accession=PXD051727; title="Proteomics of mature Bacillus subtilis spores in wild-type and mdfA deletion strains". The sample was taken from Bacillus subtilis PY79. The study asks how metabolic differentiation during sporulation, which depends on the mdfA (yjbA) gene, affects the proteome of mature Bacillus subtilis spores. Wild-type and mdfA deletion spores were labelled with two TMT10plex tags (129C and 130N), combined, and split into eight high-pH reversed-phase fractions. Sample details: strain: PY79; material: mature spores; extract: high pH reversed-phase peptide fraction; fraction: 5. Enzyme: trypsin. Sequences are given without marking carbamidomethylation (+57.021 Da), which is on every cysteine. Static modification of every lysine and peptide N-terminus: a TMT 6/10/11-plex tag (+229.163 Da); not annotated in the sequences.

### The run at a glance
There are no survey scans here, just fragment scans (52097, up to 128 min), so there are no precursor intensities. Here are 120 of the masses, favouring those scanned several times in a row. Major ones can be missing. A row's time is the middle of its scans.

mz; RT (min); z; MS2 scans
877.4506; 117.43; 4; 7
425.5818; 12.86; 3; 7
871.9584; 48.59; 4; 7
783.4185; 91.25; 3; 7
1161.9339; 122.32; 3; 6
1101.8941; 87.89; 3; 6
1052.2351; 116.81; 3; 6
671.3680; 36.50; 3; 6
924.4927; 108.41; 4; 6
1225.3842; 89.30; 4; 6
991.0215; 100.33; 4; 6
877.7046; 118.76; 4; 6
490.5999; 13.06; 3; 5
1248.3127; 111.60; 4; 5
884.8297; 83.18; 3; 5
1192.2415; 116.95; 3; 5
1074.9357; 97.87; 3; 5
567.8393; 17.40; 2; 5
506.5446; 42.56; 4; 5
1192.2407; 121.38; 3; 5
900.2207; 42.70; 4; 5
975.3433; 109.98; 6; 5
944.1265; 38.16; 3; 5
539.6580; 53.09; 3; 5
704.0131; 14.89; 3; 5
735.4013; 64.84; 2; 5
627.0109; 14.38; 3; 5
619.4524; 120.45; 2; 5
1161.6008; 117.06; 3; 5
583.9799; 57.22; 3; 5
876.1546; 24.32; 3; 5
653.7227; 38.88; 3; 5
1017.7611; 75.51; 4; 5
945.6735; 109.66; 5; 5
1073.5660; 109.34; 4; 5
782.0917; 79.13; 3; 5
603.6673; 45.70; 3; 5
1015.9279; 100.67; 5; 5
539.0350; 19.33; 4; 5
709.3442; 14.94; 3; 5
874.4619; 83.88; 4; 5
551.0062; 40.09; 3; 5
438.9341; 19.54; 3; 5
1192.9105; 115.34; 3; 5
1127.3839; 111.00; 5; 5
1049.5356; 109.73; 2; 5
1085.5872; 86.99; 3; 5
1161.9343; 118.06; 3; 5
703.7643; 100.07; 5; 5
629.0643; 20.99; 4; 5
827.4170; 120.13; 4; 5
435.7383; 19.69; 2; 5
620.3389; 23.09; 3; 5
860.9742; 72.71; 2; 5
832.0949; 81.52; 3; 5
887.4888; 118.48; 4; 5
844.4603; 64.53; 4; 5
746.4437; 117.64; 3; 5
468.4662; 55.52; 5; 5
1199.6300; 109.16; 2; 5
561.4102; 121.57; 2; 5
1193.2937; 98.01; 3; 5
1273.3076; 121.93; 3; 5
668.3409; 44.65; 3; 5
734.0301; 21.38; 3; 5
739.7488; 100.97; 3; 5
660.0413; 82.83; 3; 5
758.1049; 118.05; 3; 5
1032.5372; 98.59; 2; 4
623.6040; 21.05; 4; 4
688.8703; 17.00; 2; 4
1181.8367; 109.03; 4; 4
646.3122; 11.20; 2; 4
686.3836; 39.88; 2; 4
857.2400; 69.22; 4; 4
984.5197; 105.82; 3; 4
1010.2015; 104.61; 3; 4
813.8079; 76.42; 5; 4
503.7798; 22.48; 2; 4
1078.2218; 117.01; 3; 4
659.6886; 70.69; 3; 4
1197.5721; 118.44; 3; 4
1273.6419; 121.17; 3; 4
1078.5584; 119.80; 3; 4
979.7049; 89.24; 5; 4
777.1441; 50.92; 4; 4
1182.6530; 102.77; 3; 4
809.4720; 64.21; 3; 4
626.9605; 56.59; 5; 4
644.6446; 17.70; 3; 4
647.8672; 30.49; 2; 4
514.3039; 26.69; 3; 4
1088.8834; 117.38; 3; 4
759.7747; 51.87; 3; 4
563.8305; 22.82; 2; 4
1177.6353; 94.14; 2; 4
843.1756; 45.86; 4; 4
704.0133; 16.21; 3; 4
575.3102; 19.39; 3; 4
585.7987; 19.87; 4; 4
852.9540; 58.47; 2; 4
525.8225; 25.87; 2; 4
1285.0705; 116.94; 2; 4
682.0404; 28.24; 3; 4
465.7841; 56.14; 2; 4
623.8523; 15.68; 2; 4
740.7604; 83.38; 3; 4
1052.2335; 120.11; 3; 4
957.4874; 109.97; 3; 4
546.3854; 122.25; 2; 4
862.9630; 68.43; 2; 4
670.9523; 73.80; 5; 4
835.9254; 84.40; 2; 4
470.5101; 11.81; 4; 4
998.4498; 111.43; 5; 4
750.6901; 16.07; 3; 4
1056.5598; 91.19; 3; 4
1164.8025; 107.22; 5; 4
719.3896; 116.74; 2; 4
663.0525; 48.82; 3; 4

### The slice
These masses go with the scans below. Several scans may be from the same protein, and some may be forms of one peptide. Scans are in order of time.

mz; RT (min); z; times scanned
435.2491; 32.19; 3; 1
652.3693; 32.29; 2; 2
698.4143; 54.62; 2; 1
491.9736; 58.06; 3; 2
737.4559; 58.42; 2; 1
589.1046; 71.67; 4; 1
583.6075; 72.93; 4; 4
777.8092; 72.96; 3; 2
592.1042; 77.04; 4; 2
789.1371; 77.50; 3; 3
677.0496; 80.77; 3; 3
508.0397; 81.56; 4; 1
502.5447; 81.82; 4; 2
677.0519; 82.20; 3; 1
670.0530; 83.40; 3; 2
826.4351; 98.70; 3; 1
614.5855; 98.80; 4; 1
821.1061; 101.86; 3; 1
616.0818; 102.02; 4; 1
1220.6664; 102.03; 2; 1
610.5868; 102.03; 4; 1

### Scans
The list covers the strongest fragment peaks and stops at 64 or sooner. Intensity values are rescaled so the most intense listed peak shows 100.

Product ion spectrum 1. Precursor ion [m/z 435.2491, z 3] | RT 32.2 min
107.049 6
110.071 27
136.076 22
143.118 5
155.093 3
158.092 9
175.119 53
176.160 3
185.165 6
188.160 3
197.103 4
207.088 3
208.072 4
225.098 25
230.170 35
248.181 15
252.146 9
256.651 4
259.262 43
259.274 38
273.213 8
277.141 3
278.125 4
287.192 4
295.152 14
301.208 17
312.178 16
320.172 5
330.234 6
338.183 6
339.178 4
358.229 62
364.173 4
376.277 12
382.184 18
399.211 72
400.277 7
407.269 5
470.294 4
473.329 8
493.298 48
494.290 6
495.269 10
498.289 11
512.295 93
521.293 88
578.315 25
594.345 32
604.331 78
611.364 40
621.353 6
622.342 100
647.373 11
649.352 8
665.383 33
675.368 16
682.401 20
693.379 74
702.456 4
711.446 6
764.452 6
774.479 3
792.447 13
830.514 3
Hits:
- AGYTAVISHR: 99%
Protein: Enolase (eno, P37869)
Assigned peaks:
622.342 → b4
512.295 → y4
521.293 → b3
604.331 → b4-H2O
693.379 → b5
399.211 → y3
358.229 → b2
175.119 → y1
493.298 → a3
611.364 → y5
230.170 → cleaved tag
665.383 → a5
594.345 → a4
110.071 → imm(H)
225.098 → int(SH)
136.076 → imm(Y)
682.401 → y6
382.184 → y3-NH3
301.208 → b1
675.368 → b5-H2O
312.178 → y2
295.152 → y2-NH3
792.447 → b6
495.269 → y4-NH3
158.092 → y1-NH3
273.213 → a1
338.183 → int(ISH)
330.234 → a2
494.290 → y4-H2O
764.452 → a6
320.172 → int(ISH-H2O)
197.103 → int(SH-CO)
256.651 → y4++
207.088 → int(SH-H2O)

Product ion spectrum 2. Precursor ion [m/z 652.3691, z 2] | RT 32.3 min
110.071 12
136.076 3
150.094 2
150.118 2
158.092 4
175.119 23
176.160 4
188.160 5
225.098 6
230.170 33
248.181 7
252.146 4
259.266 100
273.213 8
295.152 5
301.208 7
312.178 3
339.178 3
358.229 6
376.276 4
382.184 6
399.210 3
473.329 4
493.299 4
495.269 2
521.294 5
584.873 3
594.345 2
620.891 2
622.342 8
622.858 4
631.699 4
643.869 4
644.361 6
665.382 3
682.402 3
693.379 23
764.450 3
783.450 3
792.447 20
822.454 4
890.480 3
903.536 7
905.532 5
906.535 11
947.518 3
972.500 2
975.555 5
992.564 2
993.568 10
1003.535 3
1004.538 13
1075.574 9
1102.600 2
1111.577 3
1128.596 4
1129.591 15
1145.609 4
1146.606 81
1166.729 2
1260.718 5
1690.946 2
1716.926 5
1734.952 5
Same neutral mass as scan 1, in a different charge state and at about the same time. The peaks in common include that scan's b3, b4, b5, b6, y1, y2, y3 and y6.
Hits:
- AGYTAVISHR: 99%
Protein: Enolase (eno, P37869)
Assigned peaks:
230.170 → cleaved tag
175.119 → y1
693.379 → b5
792.447 → b6
110.071 → imm(H)
622.342 → b4
273.213 → a1
301.208 → b1
358.229 → b2
382.184 → y3-NH3
295.152 → y2-NH3
521.294 → b3
905.532 → b7
493.299 → a3
158.092 → y1-NH3
312.178 → y2
136.076 → imm(Y)
665.382 → a5
783.450 → y7
764.450 → a6
1003.535 → y9
399.210 → y3
682.402 → y6
992.564 → b8
495.269 → y4-NH3
594.345 → a4

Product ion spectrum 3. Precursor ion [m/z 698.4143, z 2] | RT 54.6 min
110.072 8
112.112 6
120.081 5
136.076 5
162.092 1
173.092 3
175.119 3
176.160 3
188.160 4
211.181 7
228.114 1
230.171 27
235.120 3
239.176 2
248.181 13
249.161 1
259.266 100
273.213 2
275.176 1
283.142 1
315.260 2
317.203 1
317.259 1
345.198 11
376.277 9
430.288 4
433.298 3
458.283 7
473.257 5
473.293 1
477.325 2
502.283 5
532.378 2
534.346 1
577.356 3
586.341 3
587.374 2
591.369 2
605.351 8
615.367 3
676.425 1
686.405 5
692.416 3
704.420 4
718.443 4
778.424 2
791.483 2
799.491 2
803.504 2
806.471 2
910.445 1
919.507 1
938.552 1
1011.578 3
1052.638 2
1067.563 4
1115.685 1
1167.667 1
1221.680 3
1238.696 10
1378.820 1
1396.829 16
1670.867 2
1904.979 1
Hits:
- DLFVTNTK: 99%
Protein: Enolase (eno, P37869)
Assigned peaks:
230.171 → cleaved tag
345.198 → b1
376.277 → y1
605.351 → b3
458.283 → b2
120.081 → imm(F)
686.405 → b4-H2O
430.288 → a2
704.420 → b4
692.416 → y4
577.356 → a3
591.369 → y3
477.325 → y2
791.483 → y5
938.552 → y6
317.203 → a1
676.425 → a4
919.507 → b6

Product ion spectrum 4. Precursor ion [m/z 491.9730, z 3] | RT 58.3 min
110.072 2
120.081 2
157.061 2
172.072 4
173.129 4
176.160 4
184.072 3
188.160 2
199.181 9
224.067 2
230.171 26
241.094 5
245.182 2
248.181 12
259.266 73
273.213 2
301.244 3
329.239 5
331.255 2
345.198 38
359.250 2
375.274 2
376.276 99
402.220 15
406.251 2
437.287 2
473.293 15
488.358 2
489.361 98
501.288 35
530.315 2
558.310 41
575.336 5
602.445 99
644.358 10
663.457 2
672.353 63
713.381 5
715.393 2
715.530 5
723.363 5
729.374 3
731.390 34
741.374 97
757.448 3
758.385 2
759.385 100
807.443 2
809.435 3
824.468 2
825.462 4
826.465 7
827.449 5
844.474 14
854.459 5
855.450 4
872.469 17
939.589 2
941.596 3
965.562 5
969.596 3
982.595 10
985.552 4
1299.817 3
Hits:
- N[+0.9840]GVGNSILIK: 99%
Protein: Enolase (eno, P37869)
Assigned peaks:
759.385 → b6
602.445 → y3
376.276 → y1
489.361 → y2
741.374 → b6-H2O
672.353 → b5
558.310 → b4
345.198 → b1
501.288 → b3
731.390 → a6
230.171 → cleaved tag
872.469 → b7
402.220 → b2
473.293 → a3
844.474 → a7
644.358 → a5
854.459 → b7-H2O
715.530 → y4
172.072 → int(GN)
855.450 → b7-NH3
985.552 → b8
245.182 → y2++
359.250 → y1-NH3
530.315 → a4

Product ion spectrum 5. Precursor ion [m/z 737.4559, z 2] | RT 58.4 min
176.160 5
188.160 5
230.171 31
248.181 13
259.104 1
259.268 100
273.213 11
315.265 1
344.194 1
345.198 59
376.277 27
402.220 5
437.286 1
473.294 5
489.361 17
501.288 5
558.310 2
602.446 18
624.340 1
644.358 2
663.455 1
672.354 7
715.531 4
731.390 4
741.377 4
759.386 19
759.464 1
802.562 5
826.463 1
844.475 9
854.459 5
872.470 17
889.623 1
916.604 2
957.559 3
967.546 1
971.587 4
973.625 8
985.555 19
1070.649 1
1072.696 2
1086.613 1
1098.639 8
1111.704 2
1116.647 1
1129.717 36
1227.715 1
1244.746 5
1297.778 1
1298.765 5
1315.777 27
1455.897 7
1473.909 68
The same neutral mass as scan 4, at another charge and at about the same time. Recurring here: that scan's b5, b6, b7, b8, y1, y2, y3 and y4.
Hits:
- N[+0.9840]GVGNSILIK: 99%
Protein: Enolase (eno, P37869)
Assigned peaks:
1473.909 → parent
345.198 → b1
1129.717 → y9
230.171 → cleaved tag
376.277 → y1
985.555 → b8
759.386 → b6
602.446 → y3
872.470 → b7
489.361 → y2
844.475 → a7
1098.639 → b9
973.625 → y7
672.354 → b5
402.220 → b2
802.562 → y5
473.294 → a3
501.288 → b3
854.459 → b7-H2O
715.531 → y4
741.377 → b6-H2O
731.390 → a6
957.559 → a8
558.310 → b4
1072.696 → y8
644.358 → a5
1111.704 → y9-H2O
916.604 → y6
967.546 → b8-H2O
1070.649 → a9
259.104 → int(GNS)

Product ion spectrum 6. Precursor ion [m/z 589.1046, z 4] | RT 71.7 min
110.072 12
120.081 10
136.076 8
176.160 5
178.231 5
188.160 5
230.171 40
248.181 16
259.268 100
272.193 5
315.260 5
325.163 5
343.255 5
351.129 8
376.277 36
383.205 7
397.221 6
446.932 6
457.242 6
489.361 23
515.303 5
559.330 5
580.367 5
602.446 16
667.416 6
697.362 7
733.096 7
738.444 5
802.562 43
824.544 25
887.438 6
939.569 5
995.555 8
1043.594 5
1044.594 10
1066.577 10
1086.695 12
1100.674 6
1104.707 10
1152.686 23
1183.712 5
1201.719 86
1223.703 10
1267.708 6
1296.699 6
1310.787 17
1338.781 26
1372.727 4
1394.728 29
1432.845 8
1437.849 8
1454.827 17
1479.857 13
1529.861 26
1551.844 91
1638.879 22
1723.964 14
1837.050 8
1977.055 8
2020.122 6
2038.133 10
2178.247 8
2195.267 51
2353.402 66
Hits: unidentified

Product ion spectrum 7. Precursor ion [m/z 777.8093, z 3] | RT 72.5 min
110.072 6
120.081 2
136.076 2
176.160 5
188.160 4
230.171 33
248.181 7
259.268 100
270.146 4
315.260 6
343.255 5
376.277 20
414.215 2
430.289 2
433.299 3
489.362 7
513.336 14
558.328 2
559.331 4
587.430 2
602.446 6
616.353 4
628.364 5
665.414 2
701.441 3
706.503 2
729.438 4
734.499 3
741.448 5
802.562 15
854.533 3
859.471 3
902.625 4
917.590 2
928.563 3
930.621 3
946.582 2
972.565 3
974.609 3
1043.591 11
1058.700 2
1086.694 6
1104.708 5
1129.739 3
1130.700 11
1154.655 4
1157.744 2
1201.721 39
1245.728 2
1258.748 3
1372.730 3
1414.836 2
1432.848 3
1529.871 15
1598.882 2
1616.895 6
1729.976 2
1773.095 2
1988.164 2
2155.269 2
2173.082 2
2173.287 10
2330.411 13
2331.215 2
Compared with scan 5, this peptide measures about 857.51 Da heavier. Recurring here: scan 5's y1, y2, y3 and y5. Shifted by that mass: that scan's b5 to 1529.871 (b11 here), b6 to 1616.895 (b12 here), b7 to 1729.976 (b13 here).
Hits:
- LSEGIKN[+0.9840]GVGN[+0.9840]SILIK: 99%
Protein: Enolase (eno, P37869)
Assigned peaks:
1201.721 → b7
230.171 → cleaved tag
376.277 → y1
802.562 → y5
1529.871 → b11
1130.700 → y9
489.362 → y2
602.446 → y3
315.260 → a1
1086.694 → b6
1616.895 → b12
343.255 → b1
559.331 → b3
616.353 → b4
729.438 → b5
974.609 → y7
1258.748 → b8
701.441 → a5
1245.728 → y10
430.289 → b2
1058.700 → a6
1773.095 → y13
1598.882 → b12-H2O
1414.836 → b10
917.590 → y6
1729.976 → b13

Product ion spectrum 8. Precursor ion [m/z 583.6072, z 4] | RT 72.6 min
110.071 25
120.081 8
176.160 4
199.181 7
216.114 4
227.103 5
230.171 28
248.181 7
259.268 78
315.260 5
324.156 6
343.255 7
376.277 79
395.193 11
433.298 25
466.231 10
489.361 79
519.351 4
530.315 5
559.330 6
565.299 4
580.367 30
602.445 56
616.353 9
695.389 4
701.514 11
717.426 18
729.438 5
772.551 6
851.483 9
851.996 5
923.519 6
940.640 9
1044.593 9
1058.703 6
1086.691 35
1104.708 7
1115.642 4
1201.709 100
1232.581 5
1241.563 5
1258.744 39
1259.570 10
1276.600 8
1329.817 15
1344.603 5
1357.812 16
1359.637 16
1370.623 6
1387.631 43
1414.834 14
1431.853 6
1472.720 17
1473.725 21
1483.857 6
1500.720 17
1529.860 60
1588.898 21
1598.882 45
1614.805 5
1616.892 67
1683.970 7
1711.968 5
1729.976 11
The same neutral mass as scan 7, at another charge and at about the same time. The peaks in common include scan 7's b8, b10, b11, b12, b13, y1, y2 and y3.
Hits:
- LSEGIKN[+0.9840]GVGN[+0.9840]SILIK: 95%
Protein: Enolase (eno, P37869)
Assigned peaks:
489.361 → y2
376.277 → y1
1616.892 → b12
1529.860 → b11
602.445 → y3
1598.882 → b12-H2O
1258.744 → b8
1086.691 → b6
230.171 → cleaved tag
1588.898 → a12
1357.812 → b9
1329.817 → a9
1414.834 → b10
1729.976 → b13
616.353 → b4
343.255 → b1
559.330 → b3
1058.703 → a6
530.315 → int(KN[+0.9840]G)
1711.968 → b13-H2O
729.438 → b5
315.260 → a1

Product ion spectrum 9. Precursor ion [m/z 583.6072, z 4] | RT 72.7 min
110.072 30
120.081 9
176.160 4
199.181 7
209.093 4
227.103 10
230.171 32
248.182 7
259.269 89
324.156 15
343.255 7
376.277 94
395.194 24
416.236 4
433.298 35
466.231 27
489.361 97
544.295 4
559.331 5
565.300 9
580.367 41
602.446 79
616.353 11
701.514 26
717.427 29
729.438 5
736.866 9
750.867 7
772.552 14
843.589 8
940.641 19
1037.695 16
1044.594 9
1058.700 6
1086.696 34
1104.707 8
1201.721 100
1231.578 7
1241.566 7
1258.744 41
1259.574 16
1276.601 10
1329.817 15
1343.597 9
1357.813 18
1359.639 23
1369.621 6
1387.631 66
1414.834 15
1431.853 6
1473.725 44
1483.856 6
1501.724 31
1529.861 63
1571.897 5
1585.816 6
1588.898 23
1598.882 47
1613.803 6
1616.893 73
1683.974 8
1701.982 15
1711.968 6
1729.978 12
Same precursor as scan 8 and at about the same time. Shared peaks include that scan's b9, b10, b11, b12, b13, y1, y2 and y3.
Hits:
- LSEGIKN[+0.9840]GVGN[+0.9840]SILIK: 98%
Protein: Enolase (eno, P37869)
Assigned peaks:
1201.721 → b7
489.361 → y2
376.277 → y1
602.446 → y3
1616.893 → b12
1529.861 → b11
1598.882 → b12-H2O
1258.744 → b8
1086.696 → b6
230.171 → cleaved tag
1588.898 → a12
1357.813 → b9
1701.982 → a13
1414.834 → b10
1329.817 → a9
1729.978 → b13
616.353 → b4
343.255 → b1
1058.700 → a6
1711.968 → b13-H2O
559.331 → b3
729.438 → b5

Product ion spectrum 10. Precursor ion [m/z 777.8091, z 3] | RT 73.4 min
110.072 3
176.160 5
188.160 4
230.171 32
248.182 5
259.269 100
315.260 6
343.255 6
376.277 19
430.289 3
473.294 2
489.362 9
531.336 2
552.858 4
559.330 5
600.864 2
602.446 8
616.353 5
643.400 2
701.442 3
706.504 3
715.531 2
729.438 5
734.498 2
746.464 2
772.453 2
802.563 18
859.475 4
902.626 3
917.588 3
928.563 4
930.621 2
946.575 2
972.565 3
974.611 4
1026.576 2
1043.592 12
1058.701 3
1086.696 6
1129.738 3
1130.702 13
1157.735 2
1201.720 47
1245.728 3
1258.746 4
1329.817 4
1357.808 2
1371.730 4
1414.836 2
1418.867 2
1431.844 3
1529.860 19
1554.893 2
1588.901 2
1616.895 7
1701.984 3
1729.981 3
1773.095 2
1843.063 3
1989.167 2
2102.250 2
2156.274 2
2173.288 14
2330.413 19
The same precursor as scan 7. Recurring here: scan 7's y2, y3, y5, y6, y7, y9, y10 and y13.
Hits:
- LSEGIKN[+0.9840]GVGN[+0.9840]SILIK: 99%
Protein: Enolase (eno, P37869)
Assigned peaks:
1201.720 → b7
230.171 → cleaved tag
1529.860 → b11
376.277 → y1
802.563 → y5
1130.702 → y9
489.362 → y2
602.446 → y3
1616.895 → b12
315.260 → a1
1086.696 → b6
343.255 → b1
616.353 → b4
729.438 → b5
559.330 → b3
1258.746 → b8
1329.817 → a9
974.611 → y7
1245.728 → y10
1729.981 → b13
1058.701 → a6
1701.984 → a13
430.289 → b2
917.588 → y6
1843.063 → b14
701.442 → a5
1414.836 → b10
1357.808 → b9
1773.095 → y13
1588.901 → a12
531.336 → a3
1989.167 → y15
643.400 → int(GIKN[+0.9840])
715.531 → y4
473.294 → int(KN[+0.9840])

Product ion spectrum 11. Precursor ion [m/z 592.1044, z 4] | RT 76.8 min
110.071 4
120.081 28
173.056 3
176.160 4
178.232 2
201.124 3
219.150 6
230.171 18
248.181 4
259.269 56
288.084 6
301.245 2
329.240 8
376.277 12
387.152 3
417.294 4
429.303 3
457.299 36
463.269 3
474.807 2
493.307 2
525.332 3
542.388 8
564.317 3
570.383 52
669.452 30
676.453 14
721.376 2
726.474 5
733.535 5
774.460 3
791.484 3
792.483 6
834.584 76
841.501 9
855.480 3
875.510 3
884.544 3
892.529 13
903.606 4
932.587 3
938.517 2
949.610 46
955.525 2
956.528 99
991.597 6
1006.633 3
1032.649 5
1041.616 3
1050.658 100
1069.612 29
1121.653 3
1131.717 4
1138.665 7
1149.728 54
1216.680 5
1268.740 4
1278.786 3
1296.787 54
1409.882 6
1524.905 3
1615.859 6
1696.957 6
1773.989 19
Hits:
- VQLVGDDLFVTN[+0.9840]TKK: 99%
Protein: Enolase (eno, P37869)
Assigned peaks:
1050.658 → y5
956.528 → b7
834.584 → y3
1149.728 → y6
1296.787 → y7
570.383 → b3
949.610 → y4
457.299 → b2
669.452 → b4
1069.612 → b8
120.081 → imm(F)
230.171 → cleaved tag
376.277 → y1
841.501 → b6
329.240 → b1
542.388 → a3
1615.859 → b13-NH3
1409.882 → y8
288.084 → int(GDD)
1696.957 → y11
1032.649 → y5-H2O
726.474 → b5
1216.680 → b9
733.535 → y2
1131.717 → y6-H2O
932.587 → y4-NH3
429.303 → a2
1041.616 → a8
1278.786 → y7-H2O
1524.905 → y9
173.056 → int(GD)
387.152 → int(VGDD)
201.124 → int(VT)
938.517 → b7-H2O
301.245 → a1

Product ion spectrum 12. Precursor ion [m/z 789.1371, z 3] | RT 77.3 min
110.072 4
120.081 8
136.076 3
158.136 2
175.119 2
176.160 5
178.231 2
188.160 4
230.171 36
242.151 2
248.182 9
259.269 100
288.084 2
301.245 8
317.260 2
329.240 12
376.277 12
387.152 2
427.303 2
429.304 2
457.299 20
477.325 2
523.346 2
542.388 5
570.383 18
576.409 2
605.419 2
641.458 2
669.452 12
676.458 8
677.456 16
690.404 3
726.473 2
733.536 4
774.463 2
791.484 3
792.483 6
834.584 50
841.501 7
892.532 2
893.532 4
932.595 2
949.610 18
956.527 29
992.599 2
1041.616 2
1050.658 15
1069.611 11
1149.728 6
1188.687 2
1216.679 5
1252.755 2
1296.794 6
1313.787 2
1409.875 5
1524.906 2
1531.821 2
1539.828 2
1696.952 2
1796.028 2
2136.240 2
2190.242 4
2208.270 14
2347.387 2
The same neutral mass as scan 11, in a different charge state and at about the same time. Recurring here: that scan's y3, y4, y5, y6, y7, y8, y9 and y11.
Hits:
- VQLVGDDLFVTN[+0.9840]TKK: 99%
Protein: Enolase (eno, P37869)
Assigned peaks:
834.584 → y3
230.171 → cleaved tag
956.527 → b7
457.299 → b2
949.610 → y4
570.383 → b3
1050.658 → y5
329.240 → b1
669.452 → b4
376.277 → y1
1069.611 → b8
120.081 → imm(F)
301.245 → a1
841.501 → b6
1149.728 → y6
1296.794 → y7
1409.875 → y8
542.388 → a3
1216.679 → b9
733.536 → y2
288.084 → int(GDD)
1188.687 → a9
1696.952 → y11
641.458 → a4
242.151 → int(QL)
726.473 → b5
429.304 → a2
1531.821 → b12
1524.906 → y9
387.152 → int(VGDD)
1041.616 → a8
1796.028 → y12

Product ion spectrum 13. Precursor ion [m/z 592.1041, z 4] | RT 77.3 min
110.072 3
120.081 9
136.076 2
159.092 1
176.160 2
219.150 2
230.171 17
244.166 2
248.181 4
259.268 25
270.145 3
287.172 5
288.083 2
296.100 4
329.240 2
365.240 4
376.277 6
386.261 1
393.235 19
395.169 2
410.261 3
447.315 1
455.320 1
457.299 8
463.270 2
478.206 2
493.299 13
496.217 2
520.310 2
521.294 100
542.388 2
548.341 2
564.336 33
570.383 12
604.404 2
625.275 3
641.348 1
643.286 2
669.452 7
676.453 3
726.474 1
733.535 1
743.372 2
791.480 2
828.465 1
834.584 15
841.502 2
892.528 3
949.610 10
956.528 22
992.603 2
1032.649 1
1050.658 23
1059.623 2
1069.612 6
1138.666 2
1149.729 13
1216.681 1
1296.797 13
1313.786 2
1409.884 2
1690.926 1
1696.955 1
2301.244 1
The same precursor as scan 11. Recurring here: that scan's y2, y3, y4, y5, y6, y7, y8 and y11.
Hits:
- VQLVGDDLFVTN[+0.9840]TKK: 99%
Protein: Enolase (eno, P37869)
Assigned peaks:
1050.658 → y5
956.528 → b7
230.171 → cleaved tag
834.584 → y3
1149.729 → y6
1296.797 → y7
570.383 → b3
949.610 → y4
120.081 → imm(F)
457.299 → b2
669.452 → b4
1069.612 → b8
376.277 → y1
841.502 → b6
329.240 → b1
288.083 → int(GDD)
542.388 → a3
1409.884 → y8
1696.955 → y11
726.474 → b5
1216.681 → b9
733.535 → y2
1032.649 → y5-H2O

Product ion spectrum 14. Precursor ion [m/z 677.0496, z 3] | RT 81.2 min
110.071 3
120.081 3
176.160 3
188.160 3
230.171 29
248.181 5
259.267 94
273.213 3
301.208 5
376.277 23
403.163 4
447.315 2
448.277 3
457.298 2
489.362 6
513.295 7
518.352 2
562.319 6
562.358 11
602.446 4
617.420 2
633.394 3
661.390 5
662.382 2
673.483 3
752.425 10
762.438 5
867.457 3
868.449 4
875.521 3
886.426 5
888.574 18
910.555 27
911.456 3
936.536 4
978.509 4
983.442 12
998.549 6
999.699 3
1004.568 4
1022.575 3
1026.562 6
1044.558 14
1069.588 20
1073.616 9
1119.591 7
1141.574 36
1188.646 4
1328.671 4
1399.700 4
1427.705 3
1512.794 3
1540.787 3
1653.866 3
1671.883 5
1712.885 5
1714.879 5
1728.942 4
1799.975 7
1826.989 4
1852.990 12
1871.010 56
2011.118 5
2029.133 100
Hits: no reliable match

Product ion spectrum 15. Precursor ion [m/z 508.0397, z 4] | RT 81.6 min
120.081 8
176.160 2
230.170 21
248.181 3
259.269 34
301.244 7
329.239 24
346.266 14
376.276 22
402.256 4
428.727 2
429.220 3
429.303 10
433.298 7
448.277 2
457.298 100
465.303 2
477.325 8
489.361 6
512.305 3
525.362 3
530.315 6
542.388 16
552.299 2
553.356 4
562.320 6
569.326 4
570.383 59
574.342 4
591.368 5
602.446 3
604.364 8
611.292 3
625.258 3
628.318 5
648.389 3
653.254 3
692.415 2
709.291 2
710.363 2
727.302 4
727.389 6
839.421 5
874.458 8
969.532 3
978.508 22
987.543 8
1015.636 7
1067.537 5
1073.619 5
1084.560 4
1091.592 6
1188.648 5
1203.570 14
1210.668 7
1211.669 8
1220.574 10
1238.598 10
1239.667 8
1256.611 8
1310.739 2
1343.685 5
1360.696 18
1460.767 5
Against scan 3, the neutral mass is about 633.32 Da heavier. Shared peaks include scan 3's y1, y2, y3 and y4. Moved by the same mass: scan 3's b1 to 978.508 (b7 here), b2 to 1091.592 (b8 here).
Hits:
- VQLVGDDLFVTNTK, carrying a sodium ion in place of a proton (+21.982 Da) at an undetermined site: 90%
Protein: Enolase (eno, P37869)
Assigned peaks:
457.298 → b2
570.383 → b3
329.239 → b1
376.276 → y1
978.508 → b7
230.170 → cleaved tag
1360.696 → y10
542.388 → a3
429.303 → a2
477.325 → y2
120.081 → imm(F)
301.244 → a1
1091.592 → b8
591.368 → y3
1188.648 → y8
553.356 → b3-NH3
574.342 → y3-NH3
692.415 → y4

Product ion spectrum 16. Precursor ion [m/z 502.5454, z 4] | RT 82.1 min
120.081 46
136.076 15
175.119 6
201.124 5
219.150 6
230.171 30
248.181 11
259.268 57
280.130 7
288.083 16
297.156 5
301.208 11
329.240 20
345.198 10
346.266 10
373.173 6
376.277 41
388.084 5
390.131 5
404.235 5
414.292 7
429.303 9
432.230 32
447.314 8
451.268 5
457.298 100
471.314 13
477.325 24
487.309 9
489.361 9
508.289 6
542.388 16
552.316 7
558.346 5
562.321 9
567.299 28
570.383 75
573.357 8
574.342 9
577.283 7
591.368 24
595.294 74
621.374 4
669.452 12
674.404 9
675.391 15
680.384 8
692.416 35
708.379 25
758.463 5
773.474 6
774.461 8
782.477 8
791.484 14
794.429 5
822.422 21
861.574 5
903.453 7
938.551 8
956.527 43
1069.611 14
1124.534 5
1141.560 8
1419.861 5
Compared with scan 15, the neutral mass is about 21.98 Da lighter. The peaks in common include that scan's b1, b2, b3, y1, y2, y3 and y4. Shifted by that mass: that scan's b7 to 956.527, b8 to 1069.611.
Hits:
- VQLVGDDLFVTNTK: 99%
Protein: Enolase (eno, P37869)
Assigned peaks:
457.298 → b2
570.383 → b3
120.081 → imm(F)
956.527 → b7
376.277 → y1
692.416 → y4
230.171 → cleaved tag
477.325 → y2
591.368 → y3
329.240 → b1
288.083 → int(GDD)
542.388 → a3
675.391 → y4-NH3
791.484 → y5
1069.611 → b8
669.452 → b4
674.404 → y4-H2O
429.303 → a2
574.342 → y3-NH3
573.357 → y3-H2O
774.461 → y5-NH3
938.551 → y6
773.474 → y5-H2O
201.124 → int(VT)

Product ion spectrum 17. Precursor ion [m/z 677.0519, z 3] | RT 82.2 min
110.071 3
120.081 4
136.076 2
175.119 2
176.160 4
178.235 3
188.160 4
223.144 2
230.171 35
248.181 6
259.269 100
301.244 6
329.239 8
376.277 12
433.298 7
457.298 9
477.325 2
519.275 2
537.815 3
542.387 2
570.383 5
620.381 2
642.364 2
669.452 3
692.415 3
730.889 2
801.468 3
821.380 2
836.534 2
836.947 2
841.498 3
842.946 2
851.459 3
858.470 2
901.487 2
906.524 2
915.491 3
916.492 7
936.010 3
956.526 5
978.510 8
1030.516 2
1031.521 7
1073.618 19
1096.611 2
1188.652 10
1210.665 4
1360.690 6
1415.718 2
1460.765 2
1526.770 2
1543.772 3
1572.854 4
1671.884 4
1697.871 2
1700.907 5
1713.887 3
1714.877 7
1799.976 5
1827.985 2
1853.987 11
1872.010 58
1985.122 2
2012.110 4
Same neutral mass as scan 15, in a different charge state. Shared peaks include that scan's b2, b3, b7, y1, y2, y4, y8 and y10.
Hits:
- VQLVGDDLFVTNTK plus a sodium ion in place of a proton (+21.982 Da), site not determined: 90%
Protein: Enolase (eno, P37869)
Assigned peaks:
230.171 → cleaved tag
376.277 → y1
1188.652 → y8
457.298 → b2
978.510 → b7
329.239 → b1
301.244 → a1
1360.690 → y10
570.383 → b3
1700.907 → y13
120.081 → imm(F)
1572.854 → y12
841.498 → b6
669.452 → b4
692.415 → y4
477.325 → y2
542.387 → a3

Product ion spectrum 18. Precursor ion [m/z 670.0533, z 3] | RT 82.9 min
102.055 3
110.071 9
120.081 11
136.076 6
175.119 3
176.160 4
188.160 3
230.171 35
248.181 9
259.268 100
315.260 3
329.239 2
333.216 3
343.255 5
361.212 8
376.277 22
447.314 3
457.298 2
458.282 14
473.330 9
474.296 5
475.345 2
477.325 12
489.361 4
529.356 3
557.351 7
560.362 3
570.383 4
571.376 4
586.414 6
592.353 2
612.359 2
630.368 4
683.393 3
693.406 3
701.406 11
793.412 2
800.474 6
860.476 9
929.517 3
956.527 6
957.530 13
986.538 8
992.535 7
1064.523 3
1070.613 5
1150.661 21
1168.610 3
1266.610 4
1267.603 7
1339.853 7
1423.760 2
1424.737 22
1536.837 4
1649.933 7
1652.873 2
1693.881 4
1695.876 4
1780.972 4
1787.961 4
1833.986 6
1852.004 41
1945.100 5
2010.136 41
Relative to scan 16, this peptide measures about 0.99 Da heavier. Shared peaks include scan 16's b1, b2, b3, b7, y1 and y2. Shifted by that mass: scan 16's y3 to 592.353, y4 to 693.406.
Hits:
- VQLVGDDLFVTN[+0.9840]TK: 55%
Protein: Enolase (eno, P37869), if the peptide is right
Assigned peaks:
230.171 → cleaved tag
376.277 → y1
477.325 → y2
120.081 → imm(F)
956.527 → b7
570.383 → b3
693.406 → y4
457.298 → b2
329.239 → b1
592.353 → y3

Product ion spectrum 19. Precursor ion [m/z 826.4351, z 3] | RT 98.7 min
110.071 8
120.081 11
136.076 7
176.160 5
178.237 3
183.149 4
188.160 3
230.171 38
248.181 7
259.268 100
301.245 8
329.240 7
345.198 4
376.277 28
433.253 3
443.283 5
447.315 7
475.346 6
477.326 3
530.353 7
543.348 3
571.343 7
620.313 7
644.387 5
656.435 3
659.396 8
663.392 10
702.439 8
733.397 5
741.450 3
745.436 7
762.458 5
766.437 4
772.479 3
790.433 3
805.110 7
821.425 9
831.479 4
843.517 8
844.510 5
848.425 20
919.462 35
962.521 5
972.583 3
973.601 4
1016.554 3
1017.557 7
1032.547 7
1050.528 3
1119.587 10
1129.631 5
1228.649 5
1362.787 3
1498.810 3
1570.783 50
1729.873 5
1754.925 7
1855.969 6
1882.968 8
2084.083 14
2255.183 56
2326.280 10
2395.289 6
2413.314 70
Hits:
- VNQIGTLTETFDAIEM[+15.9949]AK + a sodium ion in place of a proton (+21.982 Da) (site open): 40%
Protein: Enolase (eno, P37869), if the peptide is right
Assigned peaks:
230.171 → cleaved tag
376.277 → y1
120.081 → imm(F)
659.396 → y4-CH4SO
301.245 → a1
843.517 → y6-CH4SO
530.353 → y3-CH4SO
447.315 → y2
571.343 → b3
1754.925 → b14
329.240 → b1
805.110 → parent-CH4SO+++
443.283 → b2
772.479 → y5-CH4SO
543.348 → a3
741.450 → b5

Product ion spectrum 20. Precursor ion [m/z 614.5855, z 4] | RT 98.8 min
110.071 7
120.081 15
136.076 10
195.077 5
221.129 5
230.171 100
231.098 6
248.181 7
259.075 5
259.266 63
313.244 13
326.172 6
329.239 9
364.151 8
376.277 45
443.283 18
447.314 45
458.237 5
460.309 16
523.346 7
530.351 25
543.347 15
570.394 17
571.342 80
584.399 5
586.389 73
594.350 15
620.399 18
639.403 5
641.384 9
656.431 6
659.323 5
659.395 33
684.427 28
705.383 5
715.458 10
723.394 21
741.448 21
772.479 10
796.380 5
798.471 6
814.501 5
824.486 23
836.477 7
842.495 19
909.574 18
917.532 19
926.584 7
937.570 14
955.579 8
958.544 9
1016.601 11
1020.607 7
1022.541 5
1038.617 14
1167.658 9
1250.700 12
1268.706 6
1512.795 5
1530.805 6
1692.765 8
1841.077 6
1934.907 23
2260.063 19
Hits:
- VNQIGTLTETFDAIEM[+15.9949]AK: 99%
Protein: Enolase (eno, P37869)
Assigned peaks:
230.171 → cleaved tag
571.342 → b3
447.314 → y2
376.277 → y1
659.395 → y4-CH4SO
684.427 → b4
530.351 → y3-CH4SO
824.486 → b6-H2O
723.394 → y4
741.448 → b5
842.495 → b6
443.283 → b2
543.347 → a3
594.350 → y3
120.081 → imm(F)
937.570 → b7-H2O
1038.617 → b8-H2O
772.479 → y5-CH4SO
1167.658 → b9-H2O
958.544 → y7-CH4SO
329.239 → b1
364.151 → int(TFD)
955.579 → b7
836.477 → y5
1268.706 → b10-H2O
1530.805 → b12-H2O
656.431 → a4
231.098 → int(TE)
814.501 → a6
1022.541 → y7
705.383 → y4-H2O

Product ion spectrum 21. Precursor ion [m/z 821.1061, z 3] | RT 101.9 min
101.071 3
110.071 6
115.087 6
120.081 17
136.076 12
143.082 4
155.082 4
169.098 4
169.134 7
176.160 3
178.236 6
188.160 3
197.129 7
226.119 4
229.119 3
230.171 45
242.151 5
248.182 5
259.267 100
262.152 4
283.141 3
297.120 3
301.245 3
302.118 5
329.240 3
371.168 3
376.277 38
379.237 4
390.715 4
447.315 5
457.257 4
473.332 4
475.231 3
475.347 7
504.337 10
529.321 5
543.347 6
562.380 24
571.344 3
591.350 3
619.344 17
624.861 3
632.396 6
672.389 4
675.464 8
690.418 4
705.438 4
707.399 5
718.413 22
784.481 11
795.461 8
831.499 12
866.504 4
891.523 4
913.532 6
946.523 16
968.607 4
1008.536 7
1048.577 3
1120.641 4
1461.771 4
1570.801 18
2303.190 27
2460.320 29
Hits:
- VNQIGTLTETFDAIEMAK with a sodium ion in place of a proton (+21.982 Da) (unlocalised): 40%
Protein: Enolase (eno, P37869), if the peptide is right
Assigned peaks:
230.171 → cleaved tag
376.277 → y1
1570.801 → b12
120.081 → imm(F)
543.347 → a3
707.399 → y4
447.315 → y2
891.523 → y6
571.344 → b3
101.071 → imm(Q)
301.245 → a1
329.240 → b1

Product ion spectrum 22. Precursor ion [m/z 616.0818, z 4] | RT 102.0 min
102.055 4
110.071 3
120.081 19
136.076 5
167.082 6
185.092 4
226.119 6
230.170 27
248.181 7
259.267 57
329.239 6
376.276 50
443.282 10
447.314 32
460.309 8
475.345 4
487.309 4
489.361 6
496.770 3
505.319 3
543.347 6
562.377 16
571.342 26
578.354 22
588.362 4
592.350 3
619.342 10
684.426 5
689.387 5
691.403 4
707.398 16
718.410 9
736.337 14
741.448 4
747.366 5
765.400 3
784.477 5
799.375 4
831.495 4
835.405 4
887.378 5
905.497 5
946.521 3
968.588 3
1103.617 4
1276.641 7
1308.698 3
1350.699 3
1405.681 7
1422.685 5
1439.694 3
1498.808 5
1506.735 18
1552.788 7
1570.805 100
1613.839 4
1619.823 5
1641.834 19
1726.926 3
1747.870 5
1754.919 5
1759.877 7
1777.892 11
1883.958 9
Against scan 20, the neutral mass is about 5.99 Da heavier. Shared peaks include scan 20's b1, b2, b3, b4, b5, y1 and y2.
Hits:
- VNQIGTLTETFDAIEMAK, carrying a sodium ion in place of a proton (+21.982 Da) at an undetermined site: 90%
Protein: Enolase (eno, P37869)
Assigned peaks:
1570.805 → b12
376.276 → y1
447.314 → y2
230.170 → cleaved tag
571.342 → b3
578.354 → y3
120.081 → imm(F)
1641.834 → b13
1506.735 → y11
707.398 → y4
1777.892 → y14
443.282 → b2
1883.958 → b15
1552.788 → b12-H2O
1276.641 → y9
1759.877 → y14-H2O
1405.681 → y10
329.239 → b1
543.347 → a3
689.387 → y4-H2O
1754.919 → b14
1619.823 → y12
684.426 → b4
1613.839 → a13
741.448 → b5
102.055 → imm(E)
1726.926 → a14

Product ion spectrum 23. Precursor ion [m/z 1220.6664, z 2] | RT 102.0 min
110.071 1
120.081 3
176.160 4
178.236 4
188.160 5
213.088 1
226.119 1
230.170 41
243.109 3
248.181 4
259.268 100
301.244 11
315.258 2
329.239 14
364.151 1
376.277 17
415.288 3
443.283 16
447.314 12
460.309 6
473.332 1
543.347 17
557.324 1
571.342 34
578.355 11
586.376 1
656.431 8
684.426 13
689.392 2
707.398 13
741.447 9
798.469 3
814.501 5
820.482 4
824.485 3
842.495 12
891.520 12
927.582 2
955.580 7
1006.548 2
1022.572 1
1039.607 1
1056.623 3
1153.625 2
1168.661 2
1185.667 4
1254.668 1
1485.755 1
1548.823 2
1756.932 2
Hits:
- VNQIGTLTETFDAIEMAK isolated at M+1: 99%
Protein: Enolase (eno, P37869)
Assigned peaks:
230.170 → cleaved tag
571.342 → b3
543.347 → a3
376.277 → y1
443.283 → b2
329.239 → b1
707.398 → y4
684.426 → b4
447.314 → y2
891.520 → y6
842.495 → b6
578.355 → y3
301.244 → a1
741.447 → b5
656.431 → a4
955.580 → b7
814.501 → a6
820.482 → y5
1185.667 → b9
824.485 → b6-H2O
120.081 → imm(F)
243.109 → int(NQ)
415.288 → a2
1056.623 → b8
1548.823 → b12
1006.548 → y7
1153.625 → y8
689.392 → y4-H2O
927.582 → a7
364.151 → int(TFD)
1254.668 → y9
1039.607 → b8-NH3

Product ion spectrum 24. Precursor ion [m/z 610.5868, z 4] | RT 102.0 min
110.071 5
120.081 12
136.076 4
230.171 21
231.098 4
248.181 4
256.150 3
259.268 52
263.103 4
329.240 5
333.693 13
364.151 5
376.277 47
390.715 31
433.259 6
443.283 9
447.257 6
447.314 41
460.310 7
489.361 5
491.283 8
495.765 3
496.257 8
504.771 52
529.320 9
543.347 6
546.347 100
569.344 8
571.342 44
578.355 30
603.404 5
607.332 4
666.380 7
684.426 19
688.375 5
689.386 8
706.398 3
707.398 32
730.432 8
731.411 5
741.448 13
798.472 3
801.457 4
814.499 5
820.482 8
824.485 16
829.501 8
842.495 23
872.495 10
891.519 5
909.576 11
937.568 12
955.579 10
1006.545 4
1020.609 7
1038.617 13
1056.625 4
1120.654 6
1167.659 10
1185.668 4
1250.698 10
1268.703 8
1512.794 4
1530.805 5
Compared with scan 20, this peptide measures about 15.99 Da lighter. Shared peaks include that scan's b2, b3, b4, b5, b6, b7, y1 and y2. Moved by the same mass: that scan's y3 to 578.355, y4 to 707.398, y5 to 820.482, y7 to 1006.545.
Hits:
- VNQIGTLTETFDAIEMAK: 99%
Protein: Enolase (eno, P37869)
Assigned peaks:
376.277 → y1
571.342 → b3
447.314 → y2
707.398 → y4
578.355 → y3
842.495 → b6
230.171 → cleaved tag
684.426 → b4
824.485 → b6-H2O
741.448 → b5
1038.617 → b8-H2O
937.568 → b7-H2O
120.081 → imm(F)
955.579 → b7
1167.659 → b9-H2O
443.283 → b2
689.386 → y4-H2O
820.482 → y5
1268.703 → b10-H2O
543.347 → a3
364.151 → int(TFD)
1530.805 → b12-H2O
814.499 → a6
329.240 → b1
891.519 → y6
1006.545 → y7
1185.668 → b9
1056.625 → b8
231.098 → int(TE)
263.103 → int(FD)

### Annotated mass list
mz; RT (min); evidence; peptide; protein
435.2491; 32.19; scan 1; AGYTAVISHR; eno
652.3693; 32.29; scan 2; AGYTAVISHR; eno
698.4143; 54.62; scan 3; DLFVTNTK; eno
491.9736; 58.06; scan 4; N[+0.9840]GVGNSILIK; eno
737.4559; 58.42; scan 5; N[+0.9840]GVGNSILIK; eno
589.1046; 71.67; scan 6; unknown; -
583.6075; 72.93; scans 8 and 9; LSEGIKN[+0.9840]GVGN[+0.9840]SILIK; eno
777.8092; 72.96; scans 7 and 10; LSEGIKN[+0.9840]GVGN[+0.9840]SILIK; eno
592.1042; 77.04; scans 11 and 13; VQLVGDDLFVTN[+0.9840]TKK; eno
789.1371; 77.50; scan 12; VQLVGDDLFVTN[+0.9840]TKK; eno
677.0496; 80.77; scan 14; unknown; -
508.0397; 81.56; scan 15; VQLVGDDLFVTNTK with a sodium ion in place of a proton (+21.982 Da); the site is not settled; eno
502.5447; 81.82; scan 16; VQLVGDDLFVTNTK; eno
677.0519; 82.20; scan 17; VQLVGDDLFVTNTK with a sodium ion in place of a proton (+21.982 Da) (unlocalised); eno
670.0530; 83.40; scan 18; VQLVGDDLFVTN[+0.9840]TK (uncertain); eno, if the peptide is right
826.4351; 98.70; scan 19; VNQIGTLTETFDAIEM[+15.9949]AK, carrying a sodium ion in place of a proton (+21.982 Da) at an undetermined site (only a guess); eno, if the peptide is right
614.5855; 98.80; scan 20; VNQIGTLTETFDAIEM[+15.9949]AK; eno
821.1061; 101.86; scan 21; VNQIGTLTETFDAIEMAK + a sodium ion in place of a proton (+21.982 Da) (site open) (only a guess); eno, if the peptide is right
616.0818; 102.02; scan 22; VNQIGTLTETFDAIEMAK with a sodium ion in place of a proton (+21.982 Da) (unlocalised); eno
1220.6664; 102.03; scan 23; VNQIGTLTETFDAIEMAK isolated at M+1; eno
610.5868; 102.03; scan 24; VNQIGTLTETFDAIEMAK; eno

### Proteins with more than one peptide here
- Scans 1, 2, 3, 4, 5, 7, 8, 9, 10, 11, 12, 13, 15, 16, 17, 20, 22, 23 and 24: 7 peptides of Enolase (eno, P37869). These scans cover residues 309-357 and 359-368 of its 430 residues. Scans 18, 19 and 21 may belong here too.